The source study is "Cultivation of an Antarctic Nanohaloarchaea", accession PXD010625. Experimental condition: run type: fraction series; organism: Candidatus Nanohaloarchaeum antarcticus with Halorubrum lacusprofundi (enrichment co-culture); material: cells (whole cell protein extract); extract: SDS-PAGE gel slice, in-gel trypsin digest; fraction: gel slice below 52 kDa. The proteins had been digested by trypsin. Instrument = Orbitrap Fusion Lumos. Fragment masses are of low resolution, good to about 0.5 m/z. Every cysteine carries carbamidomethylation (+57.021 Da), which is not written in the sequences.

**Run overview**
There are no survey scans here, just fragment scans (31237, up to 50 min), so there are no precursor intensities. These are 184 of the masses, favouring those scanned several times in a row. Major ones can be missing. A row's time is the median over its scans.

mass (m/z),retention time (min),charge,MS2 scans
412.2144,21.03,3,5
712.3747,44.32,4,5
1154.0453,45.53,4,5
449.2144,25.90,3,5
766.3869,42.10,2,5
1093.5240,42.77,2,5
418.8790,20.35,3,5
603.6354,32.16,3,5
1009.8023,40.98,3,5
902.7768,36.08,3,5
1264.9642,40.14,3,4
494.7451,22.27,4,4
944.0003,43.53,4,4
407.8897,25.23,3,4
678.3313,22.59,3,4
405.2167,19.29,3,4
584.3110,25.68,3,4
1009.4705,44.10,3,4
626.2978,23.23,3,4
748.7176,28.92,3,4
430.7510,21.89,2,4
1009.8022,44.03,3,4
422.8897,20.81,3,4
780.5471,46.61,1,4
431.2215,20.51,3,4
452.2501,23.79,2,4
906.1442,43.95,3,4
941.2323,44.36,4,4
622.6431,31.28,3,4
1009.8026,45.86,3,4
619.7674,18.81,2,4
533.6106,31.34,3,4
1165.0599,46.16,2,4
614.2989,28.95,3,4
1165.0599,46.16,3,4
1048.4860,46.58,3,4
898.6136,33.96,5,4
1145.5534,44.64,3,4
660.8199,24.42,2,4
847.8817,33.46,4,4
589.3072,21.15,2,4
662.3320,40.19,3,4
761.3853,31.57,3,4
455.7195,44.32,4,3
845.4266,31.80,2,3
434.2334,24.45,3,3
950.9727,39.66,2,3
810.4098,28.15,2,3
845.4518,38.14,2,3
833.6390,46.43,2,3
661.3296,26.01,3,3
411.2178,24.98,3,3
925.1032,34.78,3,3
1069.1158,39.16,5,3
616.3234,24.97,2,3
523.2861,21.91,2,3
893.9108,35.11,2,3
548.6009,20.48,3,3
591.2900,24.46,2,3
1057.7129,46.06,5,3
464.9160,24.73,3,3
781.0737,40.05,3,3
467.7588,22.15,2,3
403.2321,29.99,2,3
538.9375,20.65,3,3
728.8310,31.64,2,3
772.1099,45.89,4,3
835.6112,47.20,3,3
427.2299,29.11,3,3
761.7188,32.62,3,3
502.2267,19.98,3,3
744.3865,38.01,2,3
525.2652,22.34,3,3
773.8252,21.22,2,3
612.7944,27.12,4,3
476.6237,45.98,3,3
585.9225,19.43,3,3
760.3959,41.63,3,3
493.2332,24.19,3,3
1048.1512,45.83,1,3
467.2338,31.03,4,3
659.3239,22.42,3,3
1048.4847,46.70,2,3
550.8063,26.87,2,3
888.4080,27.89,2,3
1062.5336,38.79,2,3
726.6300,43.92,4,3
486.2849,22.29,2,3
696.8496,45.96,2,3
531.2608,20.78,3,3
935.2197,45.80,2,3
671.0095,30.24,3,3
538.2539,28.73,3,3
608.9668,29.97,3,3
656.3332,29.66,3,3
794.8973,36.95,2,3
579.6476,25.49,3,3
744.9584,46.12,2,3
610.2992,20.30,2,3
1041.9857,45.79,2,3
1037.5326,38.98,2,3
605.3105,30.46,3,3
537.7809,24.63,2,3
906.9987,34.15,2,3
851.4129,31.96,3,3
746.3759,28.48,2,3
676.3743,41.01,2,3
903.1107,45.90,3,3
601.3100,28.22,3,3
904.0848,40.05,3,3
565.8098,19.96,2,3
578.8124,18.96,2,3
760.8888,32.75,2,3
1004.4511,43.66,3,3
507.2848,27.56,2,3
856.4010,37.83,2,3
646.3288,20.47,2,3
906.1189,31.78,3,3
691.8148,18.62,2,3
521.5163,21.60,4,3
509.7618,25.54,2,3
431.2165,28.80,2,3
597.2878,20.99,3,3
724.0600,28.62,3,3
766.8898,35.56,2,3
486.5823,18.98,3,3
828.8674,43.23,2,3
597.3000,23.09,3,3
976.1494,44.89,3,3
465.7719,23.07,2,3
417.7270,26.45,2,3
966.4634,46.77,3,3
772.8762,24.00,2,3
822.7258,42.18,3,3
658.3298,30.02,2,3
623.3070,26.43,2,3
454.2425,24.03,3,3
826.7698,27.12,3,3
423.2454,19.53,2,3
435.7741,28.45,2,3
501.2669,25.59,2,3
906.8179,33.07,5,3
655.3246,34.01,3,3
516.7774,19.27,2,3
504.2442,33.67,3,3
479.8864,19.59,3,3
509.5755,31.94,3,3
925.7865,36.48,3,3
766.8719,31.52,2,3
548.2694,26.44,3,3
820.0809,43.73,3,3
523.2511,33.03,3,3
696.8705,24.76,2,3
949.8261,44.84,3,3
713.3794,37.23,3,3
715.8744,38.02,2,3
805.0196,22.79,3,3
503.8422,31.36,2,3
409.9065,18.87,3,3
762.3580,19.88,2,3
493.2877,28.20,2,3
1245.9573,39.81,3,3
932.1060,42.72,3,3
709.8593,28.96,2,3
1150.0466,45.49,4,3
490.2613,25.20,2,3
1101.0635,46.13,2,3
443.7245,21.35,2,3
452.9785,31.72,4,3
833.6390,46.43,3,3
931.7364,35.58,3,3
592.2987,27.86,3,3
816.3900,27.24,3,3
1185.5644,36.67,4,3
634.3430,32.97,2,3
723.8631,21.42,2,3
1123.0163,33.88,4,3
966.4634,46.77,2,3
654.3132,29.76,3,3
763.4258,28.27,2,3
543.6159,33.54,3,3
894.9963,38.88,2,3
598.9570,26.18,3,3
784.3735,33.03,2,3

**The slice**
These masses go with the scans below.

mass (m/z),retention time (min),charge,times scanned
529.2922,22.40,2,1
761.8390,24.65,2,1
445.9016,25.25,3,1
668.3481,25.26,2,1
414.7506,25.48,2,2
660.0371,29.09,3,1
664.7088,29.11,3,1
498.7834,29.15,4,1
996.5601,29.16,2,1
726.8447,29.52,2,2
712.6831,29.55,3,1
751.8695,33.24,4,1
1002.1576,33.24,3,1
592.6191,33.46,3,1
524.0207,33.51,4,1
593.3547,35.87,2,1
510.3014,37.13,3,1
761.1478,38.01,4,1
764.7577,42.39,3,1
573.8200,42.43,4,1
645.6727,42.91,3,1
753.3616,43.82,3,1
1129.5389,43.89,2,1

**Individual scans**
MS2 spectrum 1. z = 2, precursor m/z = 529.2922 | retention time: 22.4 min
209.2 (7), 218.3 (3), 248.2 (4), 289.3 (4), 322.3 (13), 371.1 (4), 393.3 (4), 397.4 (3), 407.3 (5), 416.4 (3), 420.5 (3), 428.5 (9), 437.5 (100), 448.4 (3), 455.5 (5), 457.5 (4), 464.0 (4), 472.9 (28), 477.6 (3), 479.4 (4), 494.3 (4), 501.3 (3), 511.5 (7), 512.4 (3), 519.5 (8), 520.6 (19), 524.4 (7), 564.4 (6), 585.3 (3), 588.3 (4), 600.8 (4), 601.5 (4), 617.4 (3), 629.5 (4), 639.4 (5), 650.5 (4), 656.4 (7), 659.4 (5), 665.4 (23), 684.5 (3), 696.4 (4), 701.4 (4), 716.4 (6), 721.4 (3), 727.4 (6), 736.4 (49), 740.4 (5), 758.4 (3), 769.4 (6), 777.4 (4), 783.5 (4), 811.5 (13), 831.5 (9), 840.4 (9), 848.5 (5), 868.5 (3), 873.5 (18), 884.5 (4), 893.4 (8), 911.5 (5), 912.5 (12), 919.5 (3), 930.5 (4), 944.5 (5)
Annotated peaks:
  218.3 y2
  289.3 y3
  564.4 y5
  665.4 y6
  736.4 y7
  873.5 y8
  437.5 y8 2+
  944.5 y9
  472.9 y9 2+
  322.3 b3
  393.3 b4
  494.3 b5
  769.4 b7
  840.4 b8
  911.5 b9
  428.5 y8-H2O 2+
  893.4 b9-H2O
  520.6 precursor-H2O 2+
Match: IAHATFQAAK
Confidence: very strong

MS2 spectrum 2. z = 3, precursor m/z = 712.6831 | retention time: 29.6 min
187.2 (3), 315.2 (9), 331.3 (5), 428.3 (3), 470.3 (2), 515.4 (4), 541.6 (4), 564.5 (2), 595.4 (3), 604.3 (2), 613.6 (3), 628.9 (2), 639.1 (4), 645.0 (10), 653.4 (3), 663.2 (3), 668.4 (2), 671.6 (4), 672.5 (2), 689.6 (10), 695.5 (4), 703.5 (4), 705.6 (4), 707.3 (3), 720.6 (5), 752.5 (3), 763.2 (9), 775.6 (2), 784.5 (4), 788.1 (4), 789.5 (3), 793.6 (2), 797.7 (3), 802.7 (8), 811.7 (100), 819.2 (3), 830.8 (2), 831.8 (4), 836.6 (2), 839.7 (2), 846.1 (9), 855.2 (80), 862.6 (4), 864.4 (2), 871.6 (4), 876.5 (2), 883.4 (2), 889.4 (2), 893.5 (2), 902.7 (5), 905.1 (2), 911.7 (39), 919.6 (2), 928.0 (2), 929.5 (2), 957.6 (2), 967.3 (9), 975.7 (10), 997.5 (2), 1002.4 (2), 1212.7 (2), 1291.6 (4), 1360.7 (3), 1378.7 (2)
Annotated peaks:
  331.3 y2
  689.6 y13 2+
  763.2 y14 2+
  811.7 y15 2+
  855.2 y16 2+
  911.7 y17 2+
  975.7 y18 2+
  187.2 b2
  315.2 b3
  515.4 b5
  1291.6 b13
  802.7 y15-H2O 2+
  645.0 y18-H2O 3+ or y18-NH3 3+
  846.1 b17 2+ or y16-H2O 2+
Match: GEQLSPFSTGSVTGNEVDRR
Confidence: very strong

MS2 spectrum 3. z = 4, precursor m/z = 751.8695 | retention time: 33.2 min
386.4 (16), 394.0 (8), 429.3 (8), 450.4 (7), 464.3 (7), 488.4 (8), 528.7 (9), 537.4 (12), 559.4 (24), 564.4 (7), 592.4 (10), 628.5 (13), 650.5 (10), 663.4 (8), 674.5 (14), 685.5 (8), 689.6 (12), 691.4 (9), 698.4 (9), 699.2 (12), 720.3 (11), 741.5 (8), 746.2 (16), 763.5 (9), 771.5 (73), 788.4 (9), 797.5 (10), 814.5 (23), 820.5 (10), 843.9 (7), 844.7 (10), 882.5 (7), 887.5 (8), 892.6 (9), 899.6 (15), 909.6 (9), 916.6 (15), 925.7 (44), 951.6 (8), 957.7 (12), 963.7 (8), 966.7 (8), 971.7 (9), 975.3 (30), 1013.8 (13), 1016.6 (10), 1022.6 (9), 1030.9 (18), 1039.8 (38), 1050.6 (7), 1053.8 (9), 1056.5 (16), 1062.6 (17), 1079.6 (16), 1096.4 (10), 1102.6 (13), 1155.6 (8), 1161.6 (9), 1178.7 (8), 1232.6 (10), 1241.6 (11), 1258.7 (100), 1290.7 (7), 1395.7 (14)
Annotated peaks:
  488.4 y4
  559.4 y5
  674.5 y6
  771.5 y7
  386.4 y7 2+
  899.6 y8
  450.4 y8 2+
  1062.6 y9
  1161.6 y10
  1258.7 y11
  1395.7 y12
  698.4 y12 2+
  843.9 y14 2+
  925.7 y15 2+
  975.3 y16 2+
  650.5 y16 3+
  1039.8 y17 2+
  1096.4 y18 2+
  628.5 b5
  814.5 b6
  464.3 b7 2+
  1056.5 b8
  1155.6 b9
  741.5 b11 2+
  1053.8 b16 2+
  882.5 y8-NH3
  689.6 y12-H2O 2+
  797.5 b6-NH3
  909.6 b7-H2O
  1290.7 a10
Match: NQKQEWLEVYYQHPVYQPDAELAR
Confidence: very strong

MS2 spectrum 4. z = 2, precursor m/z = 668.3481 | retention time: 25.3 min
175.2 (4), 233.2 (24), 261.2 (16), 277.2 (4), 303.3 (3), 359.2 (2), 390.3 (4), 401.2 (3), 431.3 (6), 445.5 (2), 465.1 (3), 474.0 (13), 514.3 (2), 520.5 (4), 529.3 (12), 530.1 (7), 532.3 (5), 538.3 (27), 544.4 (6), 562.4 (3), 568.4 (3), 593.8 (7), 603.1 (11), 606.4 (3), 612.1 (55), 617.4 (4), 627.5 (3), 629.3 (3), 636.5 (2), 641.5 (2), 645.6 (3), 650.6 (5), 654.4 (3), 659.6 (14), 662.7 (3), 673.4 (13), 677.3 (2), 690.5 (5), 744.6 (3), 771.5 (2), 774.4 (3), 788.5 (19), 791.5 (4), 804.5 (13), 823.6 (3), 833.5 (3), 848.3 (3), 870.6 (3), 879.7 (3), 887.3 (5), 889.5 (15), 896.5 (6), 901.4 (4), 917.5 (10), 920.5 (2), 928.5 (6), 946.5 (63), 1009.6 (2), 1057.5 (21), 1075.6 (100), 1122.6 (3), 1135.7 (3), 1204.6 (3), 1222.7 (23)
Annotated peaks:
  175.2 y1
  303.3 y2
  431.3 y3
  544.4 y4
  673.4 y5
  788.5 y6
  889.5 y7
  445.5 y7 2+
  946.5 y8
  474.0 y8 2+
  1075.6 y9
  538.3 y9 2+
  1222.7 y10
  612.1 y10 2+
  261.2 b2
  390.3 b3
  771.5 y6-NH3
  928.5 y8-H2O
  1057.5 y9-H2O
  529.3 y9-H2O 2+
  1204.6 y10-H2O
  603.1 y10-H2O 2+
  774.4 b7-H2O
  233.2 a2
  659.6 precursor-H2O 2+
Match: IFEGTDEIQKR
Confidence: very strong

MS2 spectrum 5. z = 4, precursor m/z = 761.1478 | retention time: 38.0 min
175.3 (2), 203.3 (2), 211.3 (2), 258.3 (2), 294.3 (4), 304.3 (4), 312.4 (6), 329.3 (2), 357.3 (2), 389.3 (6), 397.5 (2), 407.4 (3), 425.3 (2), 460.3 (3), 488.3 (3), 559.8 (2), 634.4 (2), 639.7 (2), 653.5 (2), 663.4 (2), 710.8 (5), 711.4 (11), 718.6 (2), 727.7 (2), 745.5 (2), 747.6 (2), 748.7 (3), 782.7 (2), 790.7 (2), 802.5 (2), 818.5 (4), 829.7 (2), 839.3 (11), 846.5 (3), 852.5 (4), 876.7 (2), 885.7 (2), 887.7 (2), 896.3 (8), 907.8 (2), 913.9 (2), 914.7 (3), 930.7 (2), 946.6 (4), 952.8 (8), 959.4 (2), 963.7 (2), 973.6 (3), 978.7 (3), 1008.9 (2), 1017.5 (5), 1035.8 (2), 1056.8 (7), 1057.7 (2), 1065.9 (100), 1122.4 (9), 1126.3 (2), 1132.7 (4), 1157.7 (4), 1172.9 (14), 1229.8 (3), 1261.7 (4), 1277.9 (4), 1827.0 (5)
Annotated peaks:
  304.3 y2
  802.5 y6
  1157.7 y9
  790.7 y13 2+
  839.3 y14 2+
  896.3 y15 2+
  952.8 y16 2+
  1017.5 y17 2+
  1065.9 y18 2+
  1122.4 y19 2+
  748.7 y19 3+
  1172.9 y20 2+
  1277.9 y22 2+
  852.5 y22 3+
  203.3 b2
  389.3 b4
  488.3 b5
  914.7 y7-NH3
  876.7 b17-H2O 2+
  460.3 a5
Match: MAADVPLTIPEINPGHLDLIEVQRDER
Confidence: very strong

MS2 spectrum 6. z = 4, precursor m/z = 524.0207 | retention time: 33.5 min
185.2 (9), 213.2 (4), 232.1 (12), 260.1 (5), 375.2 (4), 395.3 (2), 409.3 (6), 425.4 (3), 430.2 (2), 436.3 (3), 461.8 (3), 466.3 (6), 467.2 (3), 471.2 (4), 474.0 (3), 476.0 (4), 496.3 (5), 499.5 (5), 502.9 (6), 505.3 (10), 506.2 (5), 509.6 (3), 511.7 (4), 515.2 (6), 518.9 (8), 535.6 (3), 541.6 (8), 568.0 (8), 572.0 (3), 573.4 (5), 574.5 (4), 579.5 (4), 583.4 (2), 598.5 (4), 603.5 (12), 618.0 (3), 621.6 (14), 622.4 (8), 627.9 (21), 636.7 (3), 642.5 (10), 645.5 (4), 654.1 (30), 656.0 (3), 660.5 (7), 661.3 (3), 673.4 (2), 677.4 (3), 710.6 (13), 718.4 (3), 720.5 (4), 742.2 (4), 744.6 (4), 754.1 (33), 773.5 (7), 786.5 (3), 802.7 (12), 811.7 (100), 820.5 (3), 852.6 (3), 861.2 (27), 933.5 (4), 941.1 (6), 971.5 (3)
Annotated peaks:
  232.1 y2
  568.0 y9 2+
  603.5 y10 2+
  654.1 y11 2+
  710.6 y12 2+
  754.1 y13 2+
  811.7 y14 2+
  861.2 y15 2+
  941.1 y16 2+
  627.9 y16 3+
  213.2 b2
  802.7 y14-H2O 2+
  185.2 a2
Match: IVCVDSLTAHFRAEYVGR
Confidence: very strong

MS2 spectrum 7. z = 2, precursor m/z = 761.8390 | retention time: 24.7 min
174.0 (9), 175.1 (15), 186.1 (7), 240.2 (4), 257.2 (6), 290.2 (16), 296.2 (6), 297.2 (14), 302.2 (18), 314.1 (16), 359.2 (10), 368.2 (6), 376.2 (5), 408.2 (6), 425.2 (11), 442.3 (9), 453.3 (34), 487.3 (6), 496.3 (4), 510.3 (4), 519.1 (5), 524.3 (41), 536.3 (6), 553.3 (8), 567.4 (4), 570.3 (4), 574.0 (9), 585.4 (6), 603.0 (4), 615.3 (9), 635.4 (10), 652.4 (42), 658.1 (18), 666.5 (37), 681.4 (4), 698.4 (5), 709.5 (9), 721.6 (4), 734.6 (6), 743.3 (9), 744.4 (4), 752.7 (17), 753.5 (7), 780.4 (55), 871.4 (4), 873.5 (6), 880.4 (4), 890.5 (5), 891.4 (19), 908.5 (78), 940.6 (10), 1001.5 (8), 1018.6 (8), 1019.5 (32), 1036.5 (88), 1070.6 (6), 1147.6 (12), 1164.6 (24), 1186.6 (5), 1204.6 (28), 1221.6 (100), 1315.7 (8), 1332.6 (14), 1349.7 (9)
Annotated peaks: no ion series assigned
Match: not identified

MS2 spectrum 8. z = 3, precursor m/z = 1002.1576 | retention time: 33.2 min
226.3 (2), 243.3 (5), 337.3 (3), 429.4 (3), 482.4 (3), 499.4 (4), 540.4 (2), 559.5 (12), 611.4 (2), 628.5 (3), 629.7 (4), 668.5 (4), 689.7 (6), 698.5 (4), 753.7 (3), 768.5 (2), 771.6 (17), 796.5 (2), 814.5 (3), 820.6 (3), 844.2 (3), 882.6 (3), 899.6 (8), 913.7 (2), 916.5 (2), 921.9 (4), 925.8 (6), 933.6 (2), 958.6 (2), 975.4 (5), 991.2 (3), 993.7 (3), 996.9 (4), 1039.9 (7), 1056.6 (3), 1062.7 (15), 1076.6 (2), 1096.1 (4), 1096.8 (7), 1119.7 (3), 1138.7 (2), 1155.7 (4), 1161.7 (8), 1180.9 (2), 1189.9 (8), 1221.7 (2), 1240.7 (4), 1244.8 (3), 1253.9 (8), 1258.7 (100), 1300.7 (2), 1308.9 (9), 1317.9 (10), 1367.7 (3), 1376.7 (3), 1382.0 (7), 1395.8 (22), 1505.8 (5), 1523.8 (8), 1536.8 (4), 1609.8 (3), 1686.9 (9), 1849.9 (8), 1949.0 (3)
The same neutral mass as scan 3, in a different charge state and at about the same time. The peaks in common include that scan's y11, y12, y12 2+, y14 2+, y15 2+, y16 2+, y17 2+ and y18 2+.
Annotated peaks:
  559.5 y5
  771.6 y7
  899.6 y8
  1062.7 y9
  1161.7 y10
  1258.7 y11
  1395.8 y12
  698.5 y12 2+
  1523.8 y13
  1686.9 y14
  844.2 y14 2+
  1849.9 y15
  925.8 y15 2+
  1949.0 y16
  975.4 y16 2+
  1039.9 y17 2+
  1096.1 y18 2+
  1253.9 y20 2+
  1317.9 y21 2+
  1382.0 y22 2+
  243.3 b2
  499.4 b4
  628.5 b5
  814.5 b6
  1056.6 b8
  1155.7 b9
  1609.8 b12
  882.6 y8-NH3
  1240.7 y11-H2O
  1244.8 y20-H2O 2+
  1308.9 y21-H2O 2+
  482.4 b4-NH3
  611.4 b5-NH3
  1138.7 b9-NH3
  1300.7 b10-H2O
  913.7 b14-H2O 2+
Match: NQKQEWLEVYYQHPVYQPDAELAR
Confidence: very strong

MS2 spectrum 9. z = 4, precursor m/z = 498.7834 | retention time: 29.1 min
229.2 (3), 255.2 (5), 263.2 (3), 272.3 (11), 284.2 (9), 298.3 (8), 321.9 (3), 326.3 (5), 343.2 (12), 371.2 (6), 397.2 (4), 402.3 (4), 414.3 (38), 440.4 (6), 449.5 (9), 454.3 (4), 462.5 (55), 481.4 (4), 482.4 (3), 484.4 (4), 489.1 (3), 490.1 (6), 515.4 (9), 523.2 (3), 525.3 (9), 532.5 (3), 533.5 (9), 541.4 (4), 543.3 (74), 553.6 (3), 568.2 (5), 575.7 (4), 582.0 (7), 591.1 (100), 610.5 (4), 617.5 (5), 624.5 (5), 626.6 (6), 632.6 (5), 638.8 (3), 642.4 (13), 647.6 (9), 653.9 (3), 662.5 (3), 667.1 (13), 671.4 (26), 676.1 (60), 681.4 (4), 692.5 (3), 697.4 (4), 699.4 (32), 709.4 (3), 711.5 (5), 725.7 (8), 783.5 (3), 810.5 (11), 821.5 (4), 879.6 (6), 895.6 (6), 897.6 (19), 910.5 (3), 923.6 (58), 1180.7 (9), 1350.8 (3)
Annotated peaks:
  272.3 y2
  343.2 y3
  414.3 y4
  543.3 y5
  642.4 y6
  699.4 y7
  481.4 b4
  610.5 b5
  711.5 b6
  810.5 b7
  897.6 b8
  449.5 b8 2+
  533.5 b10 2+
  1180.7 b11
  591.1 b11 2+
  647.6 b12 2+
  1350.8 b13
  676.1 b13 2+
  725.7 b14 2+
  255.2 y2-NH3
  525.3 y5-H2O
  681.4 y7-H2O
  910.5 y9-NH3
  879.6 b8-H2O
  667.1 b13-H2O 2+
Match: K(+14.02)KPLETVSPADLGVEAAPR
Confidence: weak
Also possible: KK(+14.02)PLETVSPADLGVEAAPR [weak]; KKPLE(+14.02)TVSPADLGVEAAPR [very weak]
The doubt is over which residue is modified.

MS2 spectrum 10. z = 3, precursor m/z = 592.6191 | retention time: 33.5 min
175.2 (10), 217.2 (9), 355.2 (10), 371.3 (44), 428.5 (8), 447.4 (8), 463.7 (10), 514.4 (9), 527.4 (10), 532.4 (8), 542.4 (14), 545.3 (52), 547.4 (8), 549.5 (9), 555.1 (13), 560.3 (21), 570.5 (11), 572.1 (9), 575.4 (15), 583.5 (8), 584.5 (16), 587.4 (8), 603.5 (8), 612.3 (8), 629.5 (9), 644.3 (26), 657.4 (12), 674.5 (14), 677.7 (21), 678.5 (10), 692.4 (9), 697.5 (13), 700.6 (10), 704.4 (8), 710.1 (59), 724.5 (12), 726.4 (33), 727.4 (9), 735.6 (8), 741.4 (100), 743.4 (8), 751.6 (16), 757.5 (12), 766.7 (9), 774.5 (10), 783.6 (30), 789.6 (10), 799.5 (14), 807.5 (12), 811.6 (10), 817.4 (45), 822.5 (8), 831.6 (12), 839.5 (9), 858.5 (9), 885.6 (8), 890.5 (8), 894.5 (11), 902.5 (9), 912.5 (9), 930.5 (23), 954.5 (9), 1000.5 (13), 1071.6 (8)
Annotated peaks:
  175.2 y1
  807.5 y7
  954.5 y8
  710.1 y12 2+
  783.6 y13 2+
  555.1 y14 3+
  822.5 b7
  674.5 y6-H2O
  584.5 b10-H2O 2+
  692.4 y6 or b12 2+
Match: LPFPDDHFDTVVAM(+15.99)R
Confidence: moderate

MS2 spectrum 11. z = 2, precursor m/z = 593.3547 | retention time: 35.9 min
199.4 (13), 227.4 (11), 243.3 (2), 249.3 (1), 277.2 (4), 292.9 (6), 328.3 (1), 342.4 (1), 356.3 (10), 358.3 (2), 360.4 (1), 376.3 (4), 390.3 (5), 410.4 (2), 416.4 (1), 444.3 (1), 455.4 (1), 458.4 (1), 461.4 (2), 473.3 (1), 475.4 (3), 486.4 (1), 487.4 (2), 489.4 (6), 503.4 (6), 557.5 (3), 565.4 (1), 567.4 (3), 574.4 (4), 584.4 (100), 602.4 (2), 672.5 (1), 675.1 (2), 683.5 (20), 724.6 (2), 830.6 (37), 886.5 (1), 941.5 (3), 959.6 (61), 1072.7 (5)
Annotated peaks:
  416.4 y4
  292.9 y6 2+
  683.5 y7
  830.6 y8
  959.6 y9
  1072.7 y10
  227.4 b2
  356.3 b3
  503.4 b4
  602.4 b5
  567.4 y6-NH3
  941.5 y9-H2O
  199.4 a2
  475.4 a4
  574.4 a5
Match: LLEFVPAAVAR
Confidence: very strong

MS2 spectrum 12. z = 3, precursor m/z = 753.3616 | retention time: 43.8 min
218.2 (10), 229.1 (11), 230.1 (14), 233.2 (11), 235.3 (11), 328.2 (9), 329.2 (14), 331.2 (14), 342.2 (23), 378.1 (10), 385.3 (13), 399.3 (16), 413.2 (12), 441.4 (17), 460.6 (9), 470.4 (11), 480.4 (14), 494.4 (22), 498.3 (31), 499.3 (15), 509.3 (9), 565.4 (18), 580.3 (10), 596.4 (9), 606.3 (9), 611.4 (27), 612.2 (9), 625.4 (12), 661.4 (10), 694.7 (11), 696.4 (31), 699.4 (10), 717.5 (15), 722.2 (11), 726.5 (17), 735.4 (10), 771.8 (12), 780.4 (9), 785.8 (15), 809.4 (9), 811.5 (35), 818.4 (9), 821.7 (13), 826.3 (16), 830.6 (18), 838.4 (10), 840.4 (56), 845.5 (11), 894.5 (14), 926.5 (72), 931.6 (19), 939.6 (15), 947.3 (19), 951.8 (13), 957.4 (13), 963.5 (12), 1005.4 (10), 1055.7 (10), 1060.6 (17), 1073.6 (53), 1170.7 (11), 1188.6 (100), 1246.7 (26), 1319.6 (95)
Annotated peaks:
  218.2 y2
  331.2 y3
  494.4 y4
  565.4 y5
  696.4 y6
  811.5 y7
  926.5 y8
  1073.6 y9
  1188.6 y10
  1319.6 y11
  229.1 b2
  342.2 b3
  441.4 b4
  498.3 b5
  611.4 b6
  840.4 b8
  939.6 b9
  480.4 b5-H2O
  838.4 b15-H2O 2+
  470.4 a5 or b9 2+
  612.2 b6 isotope
Match: IDLVGINDVMDFDDMAYLAK
Confidence: very strong

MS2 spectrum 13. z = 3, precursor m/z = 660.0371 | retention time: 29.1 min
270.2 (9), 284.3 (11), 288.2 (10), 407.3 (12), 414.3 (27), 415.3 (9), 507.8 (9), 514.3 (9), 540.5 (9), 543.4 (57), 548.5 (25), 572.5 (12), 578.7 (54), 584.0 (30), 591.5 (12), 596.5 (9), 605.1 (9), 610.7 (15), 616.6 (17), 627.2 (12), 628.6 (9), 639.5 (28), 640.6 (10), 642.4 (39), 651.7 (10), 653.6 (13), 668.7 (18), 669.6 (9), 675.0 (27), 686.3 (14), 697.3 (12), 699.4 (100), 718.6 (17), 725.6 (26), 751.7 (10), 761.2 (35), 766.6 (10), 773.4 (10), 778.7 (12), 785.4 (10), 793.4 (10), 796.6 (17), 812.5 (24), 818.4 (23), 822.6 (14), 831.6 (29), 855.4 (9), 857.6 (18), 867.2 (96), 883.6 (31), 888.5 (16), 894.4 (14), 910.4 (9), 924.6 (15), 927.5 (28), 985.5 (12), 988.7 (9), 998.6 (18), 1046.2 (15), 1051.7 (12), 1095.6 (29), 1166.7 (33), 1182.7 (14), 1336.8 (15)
Annotated peaks:
  414.3 y4
  543.4 y5
  642.4 y6
  699.4 y7
  812.5 y8
  927.5 y9
  998.6 y10
  1095.6 y11
  548.5 y11 2+
  1182.7 y12
  796.6 b7
  883.6 b8
  1051.7 b10
  1166.7 b11
  584.0 b11 2+
  1336.8 b13
  718.6 b14 2+
  818.4 b16 2+
  415.3 y4 isotope
Match: KKPLETVSPADLGVEAAPR
Confidence: very strong

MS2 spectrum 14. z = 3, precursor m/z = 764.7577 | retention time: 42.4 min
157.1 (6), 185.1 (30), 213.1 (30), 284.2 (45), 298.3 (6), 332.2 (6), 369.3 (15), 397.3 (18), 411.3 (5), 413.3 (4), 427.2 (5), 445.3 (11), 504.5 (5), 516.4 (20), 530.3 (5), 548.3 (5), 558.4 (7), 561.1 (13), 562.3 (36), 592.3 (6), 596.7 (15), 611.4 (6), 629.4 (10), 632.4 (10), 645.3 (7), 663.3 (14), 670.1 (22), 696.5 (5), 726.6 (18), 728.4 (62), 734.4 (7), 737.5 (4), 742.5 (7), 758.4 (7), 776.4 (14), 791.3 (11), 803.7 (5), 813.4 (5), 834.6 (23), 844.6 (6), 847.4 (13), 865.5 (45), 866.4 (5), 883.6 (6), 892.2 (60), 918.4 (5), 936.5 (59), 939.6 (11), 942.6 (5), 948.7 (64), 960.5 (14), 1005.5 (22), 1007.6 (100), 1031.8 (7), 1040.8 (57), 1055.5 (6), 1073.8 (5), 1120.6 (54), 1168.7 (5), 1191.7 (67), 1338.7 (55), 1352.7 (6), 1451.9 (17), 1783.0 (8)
Annotated peaks:
  516.4 y4
  728.4 y6
  865.5 y7
  936.5 y8
  1007.6 y9
  504.5 y9 2+
  1120.6 y10
  561.1 y10 2+
  1191.7 y11
  596.7 y11 2+
  1338.7 y12
  1451.9 y13
  726.6 y13 2+
  791.3 y14 2+
  834.6 y15 2+
  1783.0 y16
  892.2 y16 2+
  948.7 y17 2+
  1005.5 y18 2+
  1040.8 y19 2+
  213.1 b2
  284.2 b3
  397.3 b4
  157.1 y1-H2O
  847.4 y7-H2O
  939.6 y17-H2O 2+
  1031.8 y19-H2O 2+
  185.1 a2
  369.3 a4
  670.1 y12 2+ or b13-H2O 2+
  866.4 y7 isotope
Match: LVALIDSELFAIAAHPDLVER
Confidence: very strong

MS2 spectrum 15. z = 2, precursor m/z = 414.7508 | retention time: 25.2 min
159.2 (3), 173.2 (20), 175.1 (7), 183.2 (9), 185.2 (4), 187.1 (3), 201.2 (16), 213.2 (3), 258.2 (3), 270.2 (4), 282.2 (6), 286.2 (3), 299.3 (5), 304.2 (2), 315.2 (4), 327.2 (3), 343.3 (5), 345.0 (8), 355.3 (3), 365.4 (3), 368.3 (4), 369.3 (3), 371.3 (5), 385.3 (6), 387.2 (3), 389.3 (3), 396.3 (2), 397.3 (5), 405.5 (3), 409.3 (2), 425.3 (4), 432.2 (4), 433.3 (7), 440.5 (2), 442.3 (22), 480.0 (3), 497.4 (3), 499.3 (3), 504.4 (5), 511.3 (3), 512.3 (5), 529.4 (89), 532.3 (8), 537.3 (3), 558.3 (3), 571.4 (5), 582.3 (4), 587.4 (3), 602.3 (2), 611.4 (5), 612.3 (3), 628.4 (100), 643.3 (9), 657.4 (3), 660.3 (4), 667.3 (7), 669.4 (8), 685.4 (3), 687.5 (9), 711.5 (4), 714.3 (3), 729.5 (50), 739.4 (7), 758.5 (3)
Annotated peaks:
  175.1 y1
  385.3 y3
  442.3 y4
  529.4 y5
  628.4 y6
  729.5 y7
  201.2 b2
  387.2 b4
  270.2 y2-H2O
  425.3 y4-NH3
  511.3 y5-H2O
  512.3 y5-NH3
  611.4 y6-NH3
  711.5 y7-H2O
  183.2 b2-H2O
  282.2 b3-H2O
  173.2 a2
  612.3 y6-NH3 isotope
Match: VTVSGPIR
Confidence: very strong

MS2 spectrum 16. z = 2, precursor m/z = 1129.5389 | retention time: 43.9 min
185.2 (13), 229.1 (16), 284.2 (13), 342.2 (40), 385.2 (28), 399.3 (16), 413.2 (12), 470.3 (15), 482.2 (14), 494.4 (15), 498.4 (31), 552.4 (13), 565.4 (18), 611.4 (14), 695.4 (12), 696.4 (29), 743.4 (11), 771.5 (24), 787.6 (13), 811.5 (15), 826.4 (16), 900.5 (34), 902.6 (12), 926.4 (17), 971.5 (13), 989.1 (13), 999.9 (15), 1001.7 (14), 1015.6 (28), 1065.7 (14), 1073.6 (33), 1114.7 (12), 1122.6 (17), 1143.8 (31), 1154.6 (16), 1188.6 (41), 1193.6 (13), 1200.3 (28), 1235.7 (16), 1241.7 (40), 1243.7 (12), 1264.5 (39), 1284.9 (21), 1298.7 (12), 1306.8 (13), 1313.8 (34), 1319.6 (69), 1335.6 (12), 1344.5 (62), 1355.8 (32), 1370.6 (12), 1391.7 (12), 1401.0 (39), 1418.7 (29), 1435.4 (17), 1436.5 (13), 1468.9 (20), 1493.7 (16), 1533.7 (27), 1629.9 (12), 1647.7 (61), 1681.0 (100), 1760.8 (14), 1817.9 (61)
Same neutral mass as scan 12, in a different charge state and at about the same time. Recurring here: that scan's y4, y5, y6, y7, y8, y9, y10 and y11.
Annotated peaks:
  494.4 y4
  565.4 y5
  696.4 y6
  811.5 y7
  926.4 y8
  1073.6 y9
  1188.6 y10
  1319.6 y11
  1418.7 y12
  1533.7 y13
  1647.7 y14
  1760.8 y15
  1817.9 y16
  1015.6 y18 2+
  229.1 b2
  342.2 b3
  498.4 b5
  611.4 b6
  900.5 y16-H2O 2+
  413.2 a4
  470.3 a5
Match: IDLVGINDVMDFDDMAYLAK
Confidence: very strong

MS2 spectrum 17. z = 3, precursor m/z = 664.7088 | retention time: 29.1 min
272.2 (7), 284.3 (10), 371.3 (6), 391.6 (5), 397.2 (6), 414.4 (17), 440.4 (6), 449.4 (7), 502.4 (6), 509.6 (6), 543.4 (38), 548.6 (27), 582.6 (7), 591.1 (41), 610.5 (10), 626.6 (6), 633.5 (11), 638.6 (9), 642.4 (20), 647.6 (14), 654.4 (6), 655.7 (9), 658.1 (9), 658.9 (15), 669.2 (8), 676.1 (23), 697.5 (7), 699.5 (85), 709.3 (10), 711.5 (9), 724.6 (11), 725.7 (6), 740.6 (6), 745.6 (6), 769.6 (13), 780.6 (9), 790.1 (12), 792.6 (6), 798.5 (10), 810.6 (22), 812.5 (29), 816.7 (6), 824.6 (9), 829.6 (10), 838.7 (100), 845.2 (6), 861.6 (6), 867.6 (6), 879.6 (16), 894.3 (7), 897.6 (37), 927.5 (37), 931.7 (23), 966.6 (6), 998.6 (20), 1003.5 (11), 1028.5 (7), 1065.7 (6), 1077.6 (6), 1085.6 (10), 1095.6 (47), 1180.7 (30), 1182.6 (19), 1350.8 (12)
Annotated peaks:
  272.2 y2
  414.4 y4
  543.4 y5
  642.4 y6
  699.5 y7
  812.5 y8
  927.5 y9
  998.6 y10
  1095.6 y11
  548.6 y11 2+
  1182.6 y12
  610.5 b5
  711.5 b6
  810.6 b7
  897.6 b8
  449.4 b8 2+
  1065.7 b10
  1180.7 b11
  591.1 b11 2+
  647.6 b12 2+
  1350.8 b13
  676.1 b13 2+
  790.1 b15 2+
  397.2 y4-NH3
  1077.6 y11-H2O
  792.6 b7-H2O
  879.6 b8-H2O
  638.6 b12-H2O 2+
  816.7 b16-H2O 2+
  658.9 precursor-H2O 3+
Match: K(+14.02)KPLETVSPADLGVEAAPR
Confidence: weak
Also possible: KK(+14.02)PLETVSPADLGVEAAPR [weak]; KKPLE(+14.02)TVSPADLGVEAAPR [very weak]
The doubt is over which residue is modified.

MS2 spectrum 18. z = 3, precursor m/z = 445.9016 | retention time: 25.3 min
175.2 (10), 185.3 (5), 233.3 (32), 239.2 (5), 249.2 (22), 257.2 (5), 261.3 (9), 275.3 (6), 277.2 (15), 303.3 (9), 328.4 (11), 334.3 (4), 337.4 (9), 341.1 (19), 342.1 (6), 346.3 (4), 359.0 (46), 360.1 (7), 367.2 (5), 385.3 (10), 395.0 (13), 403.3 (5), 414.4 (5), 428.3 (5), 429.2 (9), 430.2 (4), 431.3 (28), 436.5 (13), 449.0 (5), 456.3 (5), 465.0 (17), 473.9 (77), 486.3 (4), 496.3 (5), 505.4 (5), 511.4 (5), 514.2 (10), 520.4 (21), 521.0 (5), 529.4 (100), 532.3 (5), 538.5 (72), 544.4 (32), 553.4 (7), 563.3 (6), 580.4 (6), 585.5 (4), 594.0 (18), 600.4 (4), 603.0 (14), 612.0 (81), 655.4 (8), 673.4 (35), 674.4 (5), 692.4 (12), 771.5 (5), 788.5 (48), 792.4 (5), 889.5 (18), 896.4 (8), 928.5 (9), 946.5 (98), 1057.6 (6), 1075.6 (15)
Same neutral mass as scan 4, at another charge and at about the same time. The peaks in common include scan 4's y5, y6, y7, y8, y8 2+, y9, y9 2+ and y10 2+.
Annotated peaks:
  175.2 y1
  303.3 y2
  431.3 y3
  544.4 y4
  673.4 y5
  337.4 y5 2+
  788.5 y6
  395.0 y6 2+
  889.5 y7
  946.5 y8
  473.9 y8 2+
  1075.6 y9
  538.5 y9 2+
  612.0 y10 2+
  261.3 b2
  792.4 b7
  655.4 y5-H2O
  328.4 y5-H2O 2+
  928.5 y8-H2O
  465.0 y8-H2O 2+
  1057.6 y9-H2O
  529.4 y9-H2O 2+
  603.0 y10-H2O 2+
  429.2 b4-H2O
  233.3 a2
  674.4 y5 isotope
Match: IFEGTDEIQKR
Confidence: very strong

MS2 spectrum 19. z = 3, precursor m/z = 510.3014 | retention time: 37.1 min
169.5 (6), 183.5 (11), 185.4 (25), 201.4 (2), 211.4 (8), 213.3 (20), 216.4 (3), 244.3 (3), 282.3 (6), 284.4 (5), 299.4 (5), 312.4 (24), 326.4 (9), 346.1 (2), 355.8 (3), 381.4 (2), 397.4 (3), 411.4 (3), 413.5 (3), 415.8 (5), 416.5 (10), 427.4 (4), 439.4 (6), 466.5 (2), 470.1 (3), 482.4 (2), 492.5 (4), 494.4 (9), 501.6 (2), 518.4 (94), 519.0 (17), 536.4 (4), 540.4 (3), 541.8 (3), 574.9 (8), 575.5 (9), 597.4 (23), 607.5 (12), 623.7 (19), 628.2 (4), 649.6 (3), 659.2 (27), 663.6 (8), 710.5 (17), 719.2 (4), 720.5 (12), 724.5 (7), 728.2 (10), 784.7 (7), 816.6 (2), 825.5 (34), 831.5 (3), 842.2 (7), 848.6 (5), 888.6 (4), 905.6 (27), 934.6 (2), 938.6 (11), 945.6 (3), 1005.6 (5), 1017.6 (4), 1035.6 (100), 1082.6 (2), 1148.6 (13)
Annotated peaks:
  312.4 y2
  427.4 y3
  540.4 y4
  597.4 y5
  299.4 y5 2+
  710.5 y6
  355.8 y6 2+
  825.5 y7
  413.5 y7 2+
  938.6 y8
  1035.6 y9
  518.4 y9 2+
  1148.6 y10
  574.9 y10 2+
  623.7 y11 2+
  659.2 y12 2+
  213.3 b2
  284.4 b3
  381.4 b4
  494.4 b5
  1017.6 y9-H2O
  466.5 a5
Match: LVAPLPIDIGLDHR
Confidence: very strong

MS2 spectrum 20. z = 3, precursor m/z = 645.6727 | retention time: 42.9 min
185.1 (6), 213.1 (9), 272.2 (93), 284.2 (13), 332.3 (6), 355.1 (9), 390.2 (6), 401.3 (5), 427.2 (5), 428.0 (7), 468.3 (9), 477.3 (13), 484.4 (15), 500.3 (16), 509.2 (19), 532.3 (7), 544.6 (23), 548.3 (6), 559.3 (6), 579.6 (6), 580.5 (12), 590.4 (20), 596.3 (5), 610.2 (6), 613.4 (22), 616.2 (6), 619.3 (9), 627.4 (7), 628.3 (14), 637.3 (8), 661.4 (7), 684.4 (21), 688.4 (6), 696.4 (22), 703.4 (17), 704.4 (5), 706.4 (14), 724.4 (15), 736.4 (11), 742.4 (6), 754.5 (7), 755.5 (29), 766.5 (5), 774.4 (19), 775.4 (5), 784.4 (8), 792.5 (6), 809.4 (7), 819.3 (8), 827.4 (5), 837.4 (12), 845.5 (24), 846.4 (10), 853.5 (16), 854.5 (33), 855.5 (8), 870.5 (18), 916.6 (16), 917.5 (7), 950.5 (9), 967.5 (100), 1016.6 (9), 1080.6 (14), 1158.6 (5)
Annotated peaks: no ion series assigned
Match: none found

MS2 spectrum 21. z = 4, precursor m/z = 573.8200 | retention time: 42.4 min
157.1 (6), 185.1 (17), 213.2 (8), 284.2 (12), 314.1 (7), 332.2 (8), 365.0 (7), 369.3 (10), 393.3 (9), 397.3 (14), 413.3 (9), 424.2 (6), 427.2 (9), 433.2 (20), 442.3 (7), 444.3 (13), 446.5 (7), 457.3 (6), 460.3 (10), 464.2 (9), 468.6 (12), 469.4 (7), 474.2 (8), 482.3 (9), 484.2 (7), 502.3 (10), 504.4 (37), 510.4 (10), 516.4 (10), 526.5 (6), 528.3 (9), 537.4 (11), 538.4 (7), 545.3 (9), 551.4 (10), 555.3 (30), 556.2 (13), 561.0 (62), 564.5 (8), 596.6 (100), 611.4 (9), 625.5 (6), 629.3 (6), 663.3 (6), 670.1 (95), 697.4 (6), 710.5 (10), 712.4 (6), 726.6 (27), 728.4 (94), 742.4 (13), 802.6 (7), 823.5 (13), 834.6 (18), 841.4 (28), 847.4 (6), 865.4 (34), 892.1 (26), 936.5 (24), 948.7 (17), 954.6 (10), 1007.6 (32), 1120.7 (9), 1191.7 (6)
The same neutral mass as scan 14, in a different charge state and at about the same time. The peaks in common include that scan's y10, y10 2+, y11, y11 2+, y13 2+, y15 2+, y16 2+ and y17 2+.
Annotated peaks:
  516.4 y4
  728.4 y6
  865.4 y7
  433.2 y7 2+
  1007.6 y9
  504.4 y9 2+
  1120.7 y10
  561.0 y10 2+
  1191.7 y11
  596.6 y11 2+
  726.6 y13 2+
  834.6 y15 2+
  892.1 y16 2+
  948.7 y17 2+
  213.2 b2
  284.2 b3
  397.3 b4
  510.4 b5
  625.5 b6
  712.4 b7
  841.4 b8
  954.6 b9
  551.4 b10 2+
  157.1 y1-H2O
  710.5 y6-H2O
  847.4 y7-H2O
  823.5 b8-H2O
  185.1 a2
  369.3 a4
  670.1 y12 2+ or b13-H2O 2+
  936.5 y8 or b9-H2O
Match: LVALIDSELFAIAAHPDLVER
Confidence: very strong

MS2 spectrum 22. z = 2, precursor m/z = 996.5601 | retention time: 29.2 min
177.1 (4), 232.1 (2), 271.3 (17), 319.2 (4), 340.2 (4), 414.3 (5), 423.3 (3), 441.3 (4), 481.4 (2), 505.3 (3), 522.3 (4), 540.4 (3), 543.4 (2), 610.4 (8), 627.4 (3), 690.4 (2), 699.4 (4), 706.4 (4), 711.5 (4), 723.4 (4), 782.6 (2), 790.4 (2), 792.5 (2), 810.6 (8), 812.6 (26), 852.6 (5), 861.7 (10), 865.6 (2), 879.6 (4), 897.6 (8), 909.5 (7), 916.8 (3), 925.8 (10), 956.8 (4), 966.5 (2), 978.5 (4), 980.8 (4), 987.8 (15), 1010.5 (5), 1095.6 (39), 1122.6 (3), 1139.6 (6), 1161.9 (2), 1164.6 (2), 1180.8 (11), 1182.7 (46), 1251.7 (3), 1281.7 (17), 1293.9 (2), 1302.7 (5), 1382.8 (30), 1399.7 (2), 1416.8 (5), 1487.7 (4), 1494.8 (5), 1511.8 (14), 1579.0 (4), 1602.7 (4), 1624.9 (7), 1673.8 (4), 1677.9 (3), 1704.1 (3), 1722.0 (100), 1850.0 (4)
Relative to scan 13, this peptide measures about 14.02 Da heavier. Shared peaks include scan 13's y4, y5, y7, y8, y11 and y12. Moved by the same mass: that scan's b7 to 810.6, b8 to 897.6, b11 to 1180.8.
Annotated peaks:
  414.3 y4
  543.4 y5
  699.4 y7
  812.6 y8
  1095.6 y11
  1182.7 y12
  1281.7 y13
  1382.8 y14
  1511.8 y15
  1624.9 y16
  1722.0 y17
  861.7 y17 2+
  1850.0 y18
  925.8 y18 2+
  271.3 b2
  481.4 b4
  610.4 b5
  711.5 b6
  810.6 b7
  897.6 b8
  1180.8 b11
  1293.9 b12
  1579.0 b15
  909.5 y9-H2O
  1164.6 y12-H2O
  1494.8 y15-NH3
  792.5 b7-H2O
  879.6 b8-H2O
  340.2 a3
  782.6 a7
  987.8 precursor-H2O 2+
Match: K(+14.02)KPLETVSPADLGVEAAPR
Confidence: moderate
Also possible: KK(+14.02)PLETVSPADLGVEAAPR [very weak]
The doubt is over which residue is modified.

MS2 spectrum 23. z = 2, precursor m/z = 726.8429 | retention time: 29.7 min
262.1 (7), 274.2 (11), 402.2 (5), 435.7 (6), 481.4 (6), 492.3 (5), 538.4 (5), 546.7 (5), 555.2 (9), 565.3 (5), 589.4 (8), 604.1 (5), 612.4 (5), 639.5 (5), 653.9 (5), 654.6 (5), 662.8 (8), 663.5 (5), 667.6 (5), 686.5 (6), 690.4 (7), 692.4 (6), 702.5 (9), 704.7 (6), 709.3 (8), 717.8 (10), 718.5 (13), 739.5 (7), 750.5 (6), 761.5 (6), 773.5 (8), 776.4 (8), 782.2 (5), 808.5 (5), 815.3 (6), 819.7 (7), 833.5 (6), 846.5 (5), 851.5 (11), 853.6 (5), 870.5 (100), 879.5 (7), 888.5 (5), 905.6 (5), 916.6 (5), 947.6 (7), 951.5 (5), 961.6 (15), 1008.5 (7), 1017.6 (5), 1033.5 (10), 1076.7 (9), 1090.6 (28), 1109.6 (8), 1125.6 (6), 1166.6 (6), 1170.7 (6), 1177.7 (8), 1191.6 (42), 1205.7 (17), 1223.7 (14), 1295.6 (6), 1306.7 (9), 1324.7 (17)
Annotated peaks:
  274.2 y2
  589.4 y5
  702.5 y6
  773.5 y7
  870.5 y8
  1033.5 y9
  1090.6 y10
  1191.6 y11
  262.1 b2
  853.6 y8-NH3
  402.2 b4-H2O
  565.3 b5-H2O
  846.5 b8-H2O
  555.2 a5
  717.8 precursor-H2O 2+
Match: TCTGYPALEADVR
Confidence: very strong

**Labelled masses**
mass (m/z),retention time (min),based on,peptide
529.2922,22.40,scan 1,IAHATFQAAK
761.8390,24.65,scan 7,unknown
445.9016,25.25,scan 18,IFEGTDEIQKR
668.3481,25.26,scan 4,IFEGTDEIQKR
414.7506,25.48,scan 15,VTVSGPIR
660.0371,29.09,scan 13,KKPLETVSPADLGVEAAPR
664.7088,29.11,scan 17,K(+14.02)KPLETVSPADLGVEAAPR (site uncertain)
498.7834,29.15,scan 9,K(+14.02)KPLETVSPADLGVEAAPR (site uncertain)
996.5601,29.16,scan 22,K(+14.02)KPLETVSPADLGVEAAPR (site uncertain)
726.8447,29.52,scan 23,TCTGYPALEADVR
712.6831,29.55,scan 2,GEQLSPFSTGSVTGNEVDRR
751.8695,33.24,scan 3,NQKQEWLEVYYQHPVYQPDAELAR
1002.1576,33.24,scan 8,NQKQEWLEVYYQHPVYQPDAELAR
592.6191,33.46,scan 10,LPFPDDHFDTVVAM(+15.99)R (uncertain)
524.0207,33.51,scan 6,IVCVDSLTAHFRAEYVGR
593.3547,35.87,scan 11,LLEFVPAAVAR
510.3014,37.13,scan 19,LVAPLPIDIGLDHR
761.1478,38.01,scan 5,MAADVPLTIPEINPGHLDLIEVQRDER
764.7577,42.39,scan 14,LVALIDSELFAIAAHPDLVER
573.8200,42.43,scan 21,LVALIDSELFAIAAHPDLVER
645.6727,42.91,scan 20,unknown
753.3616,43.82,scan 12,IDLVGINDVMDFDDMAYLAK
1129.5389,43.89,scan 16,IDLVGINDVMDFDDMAYLAK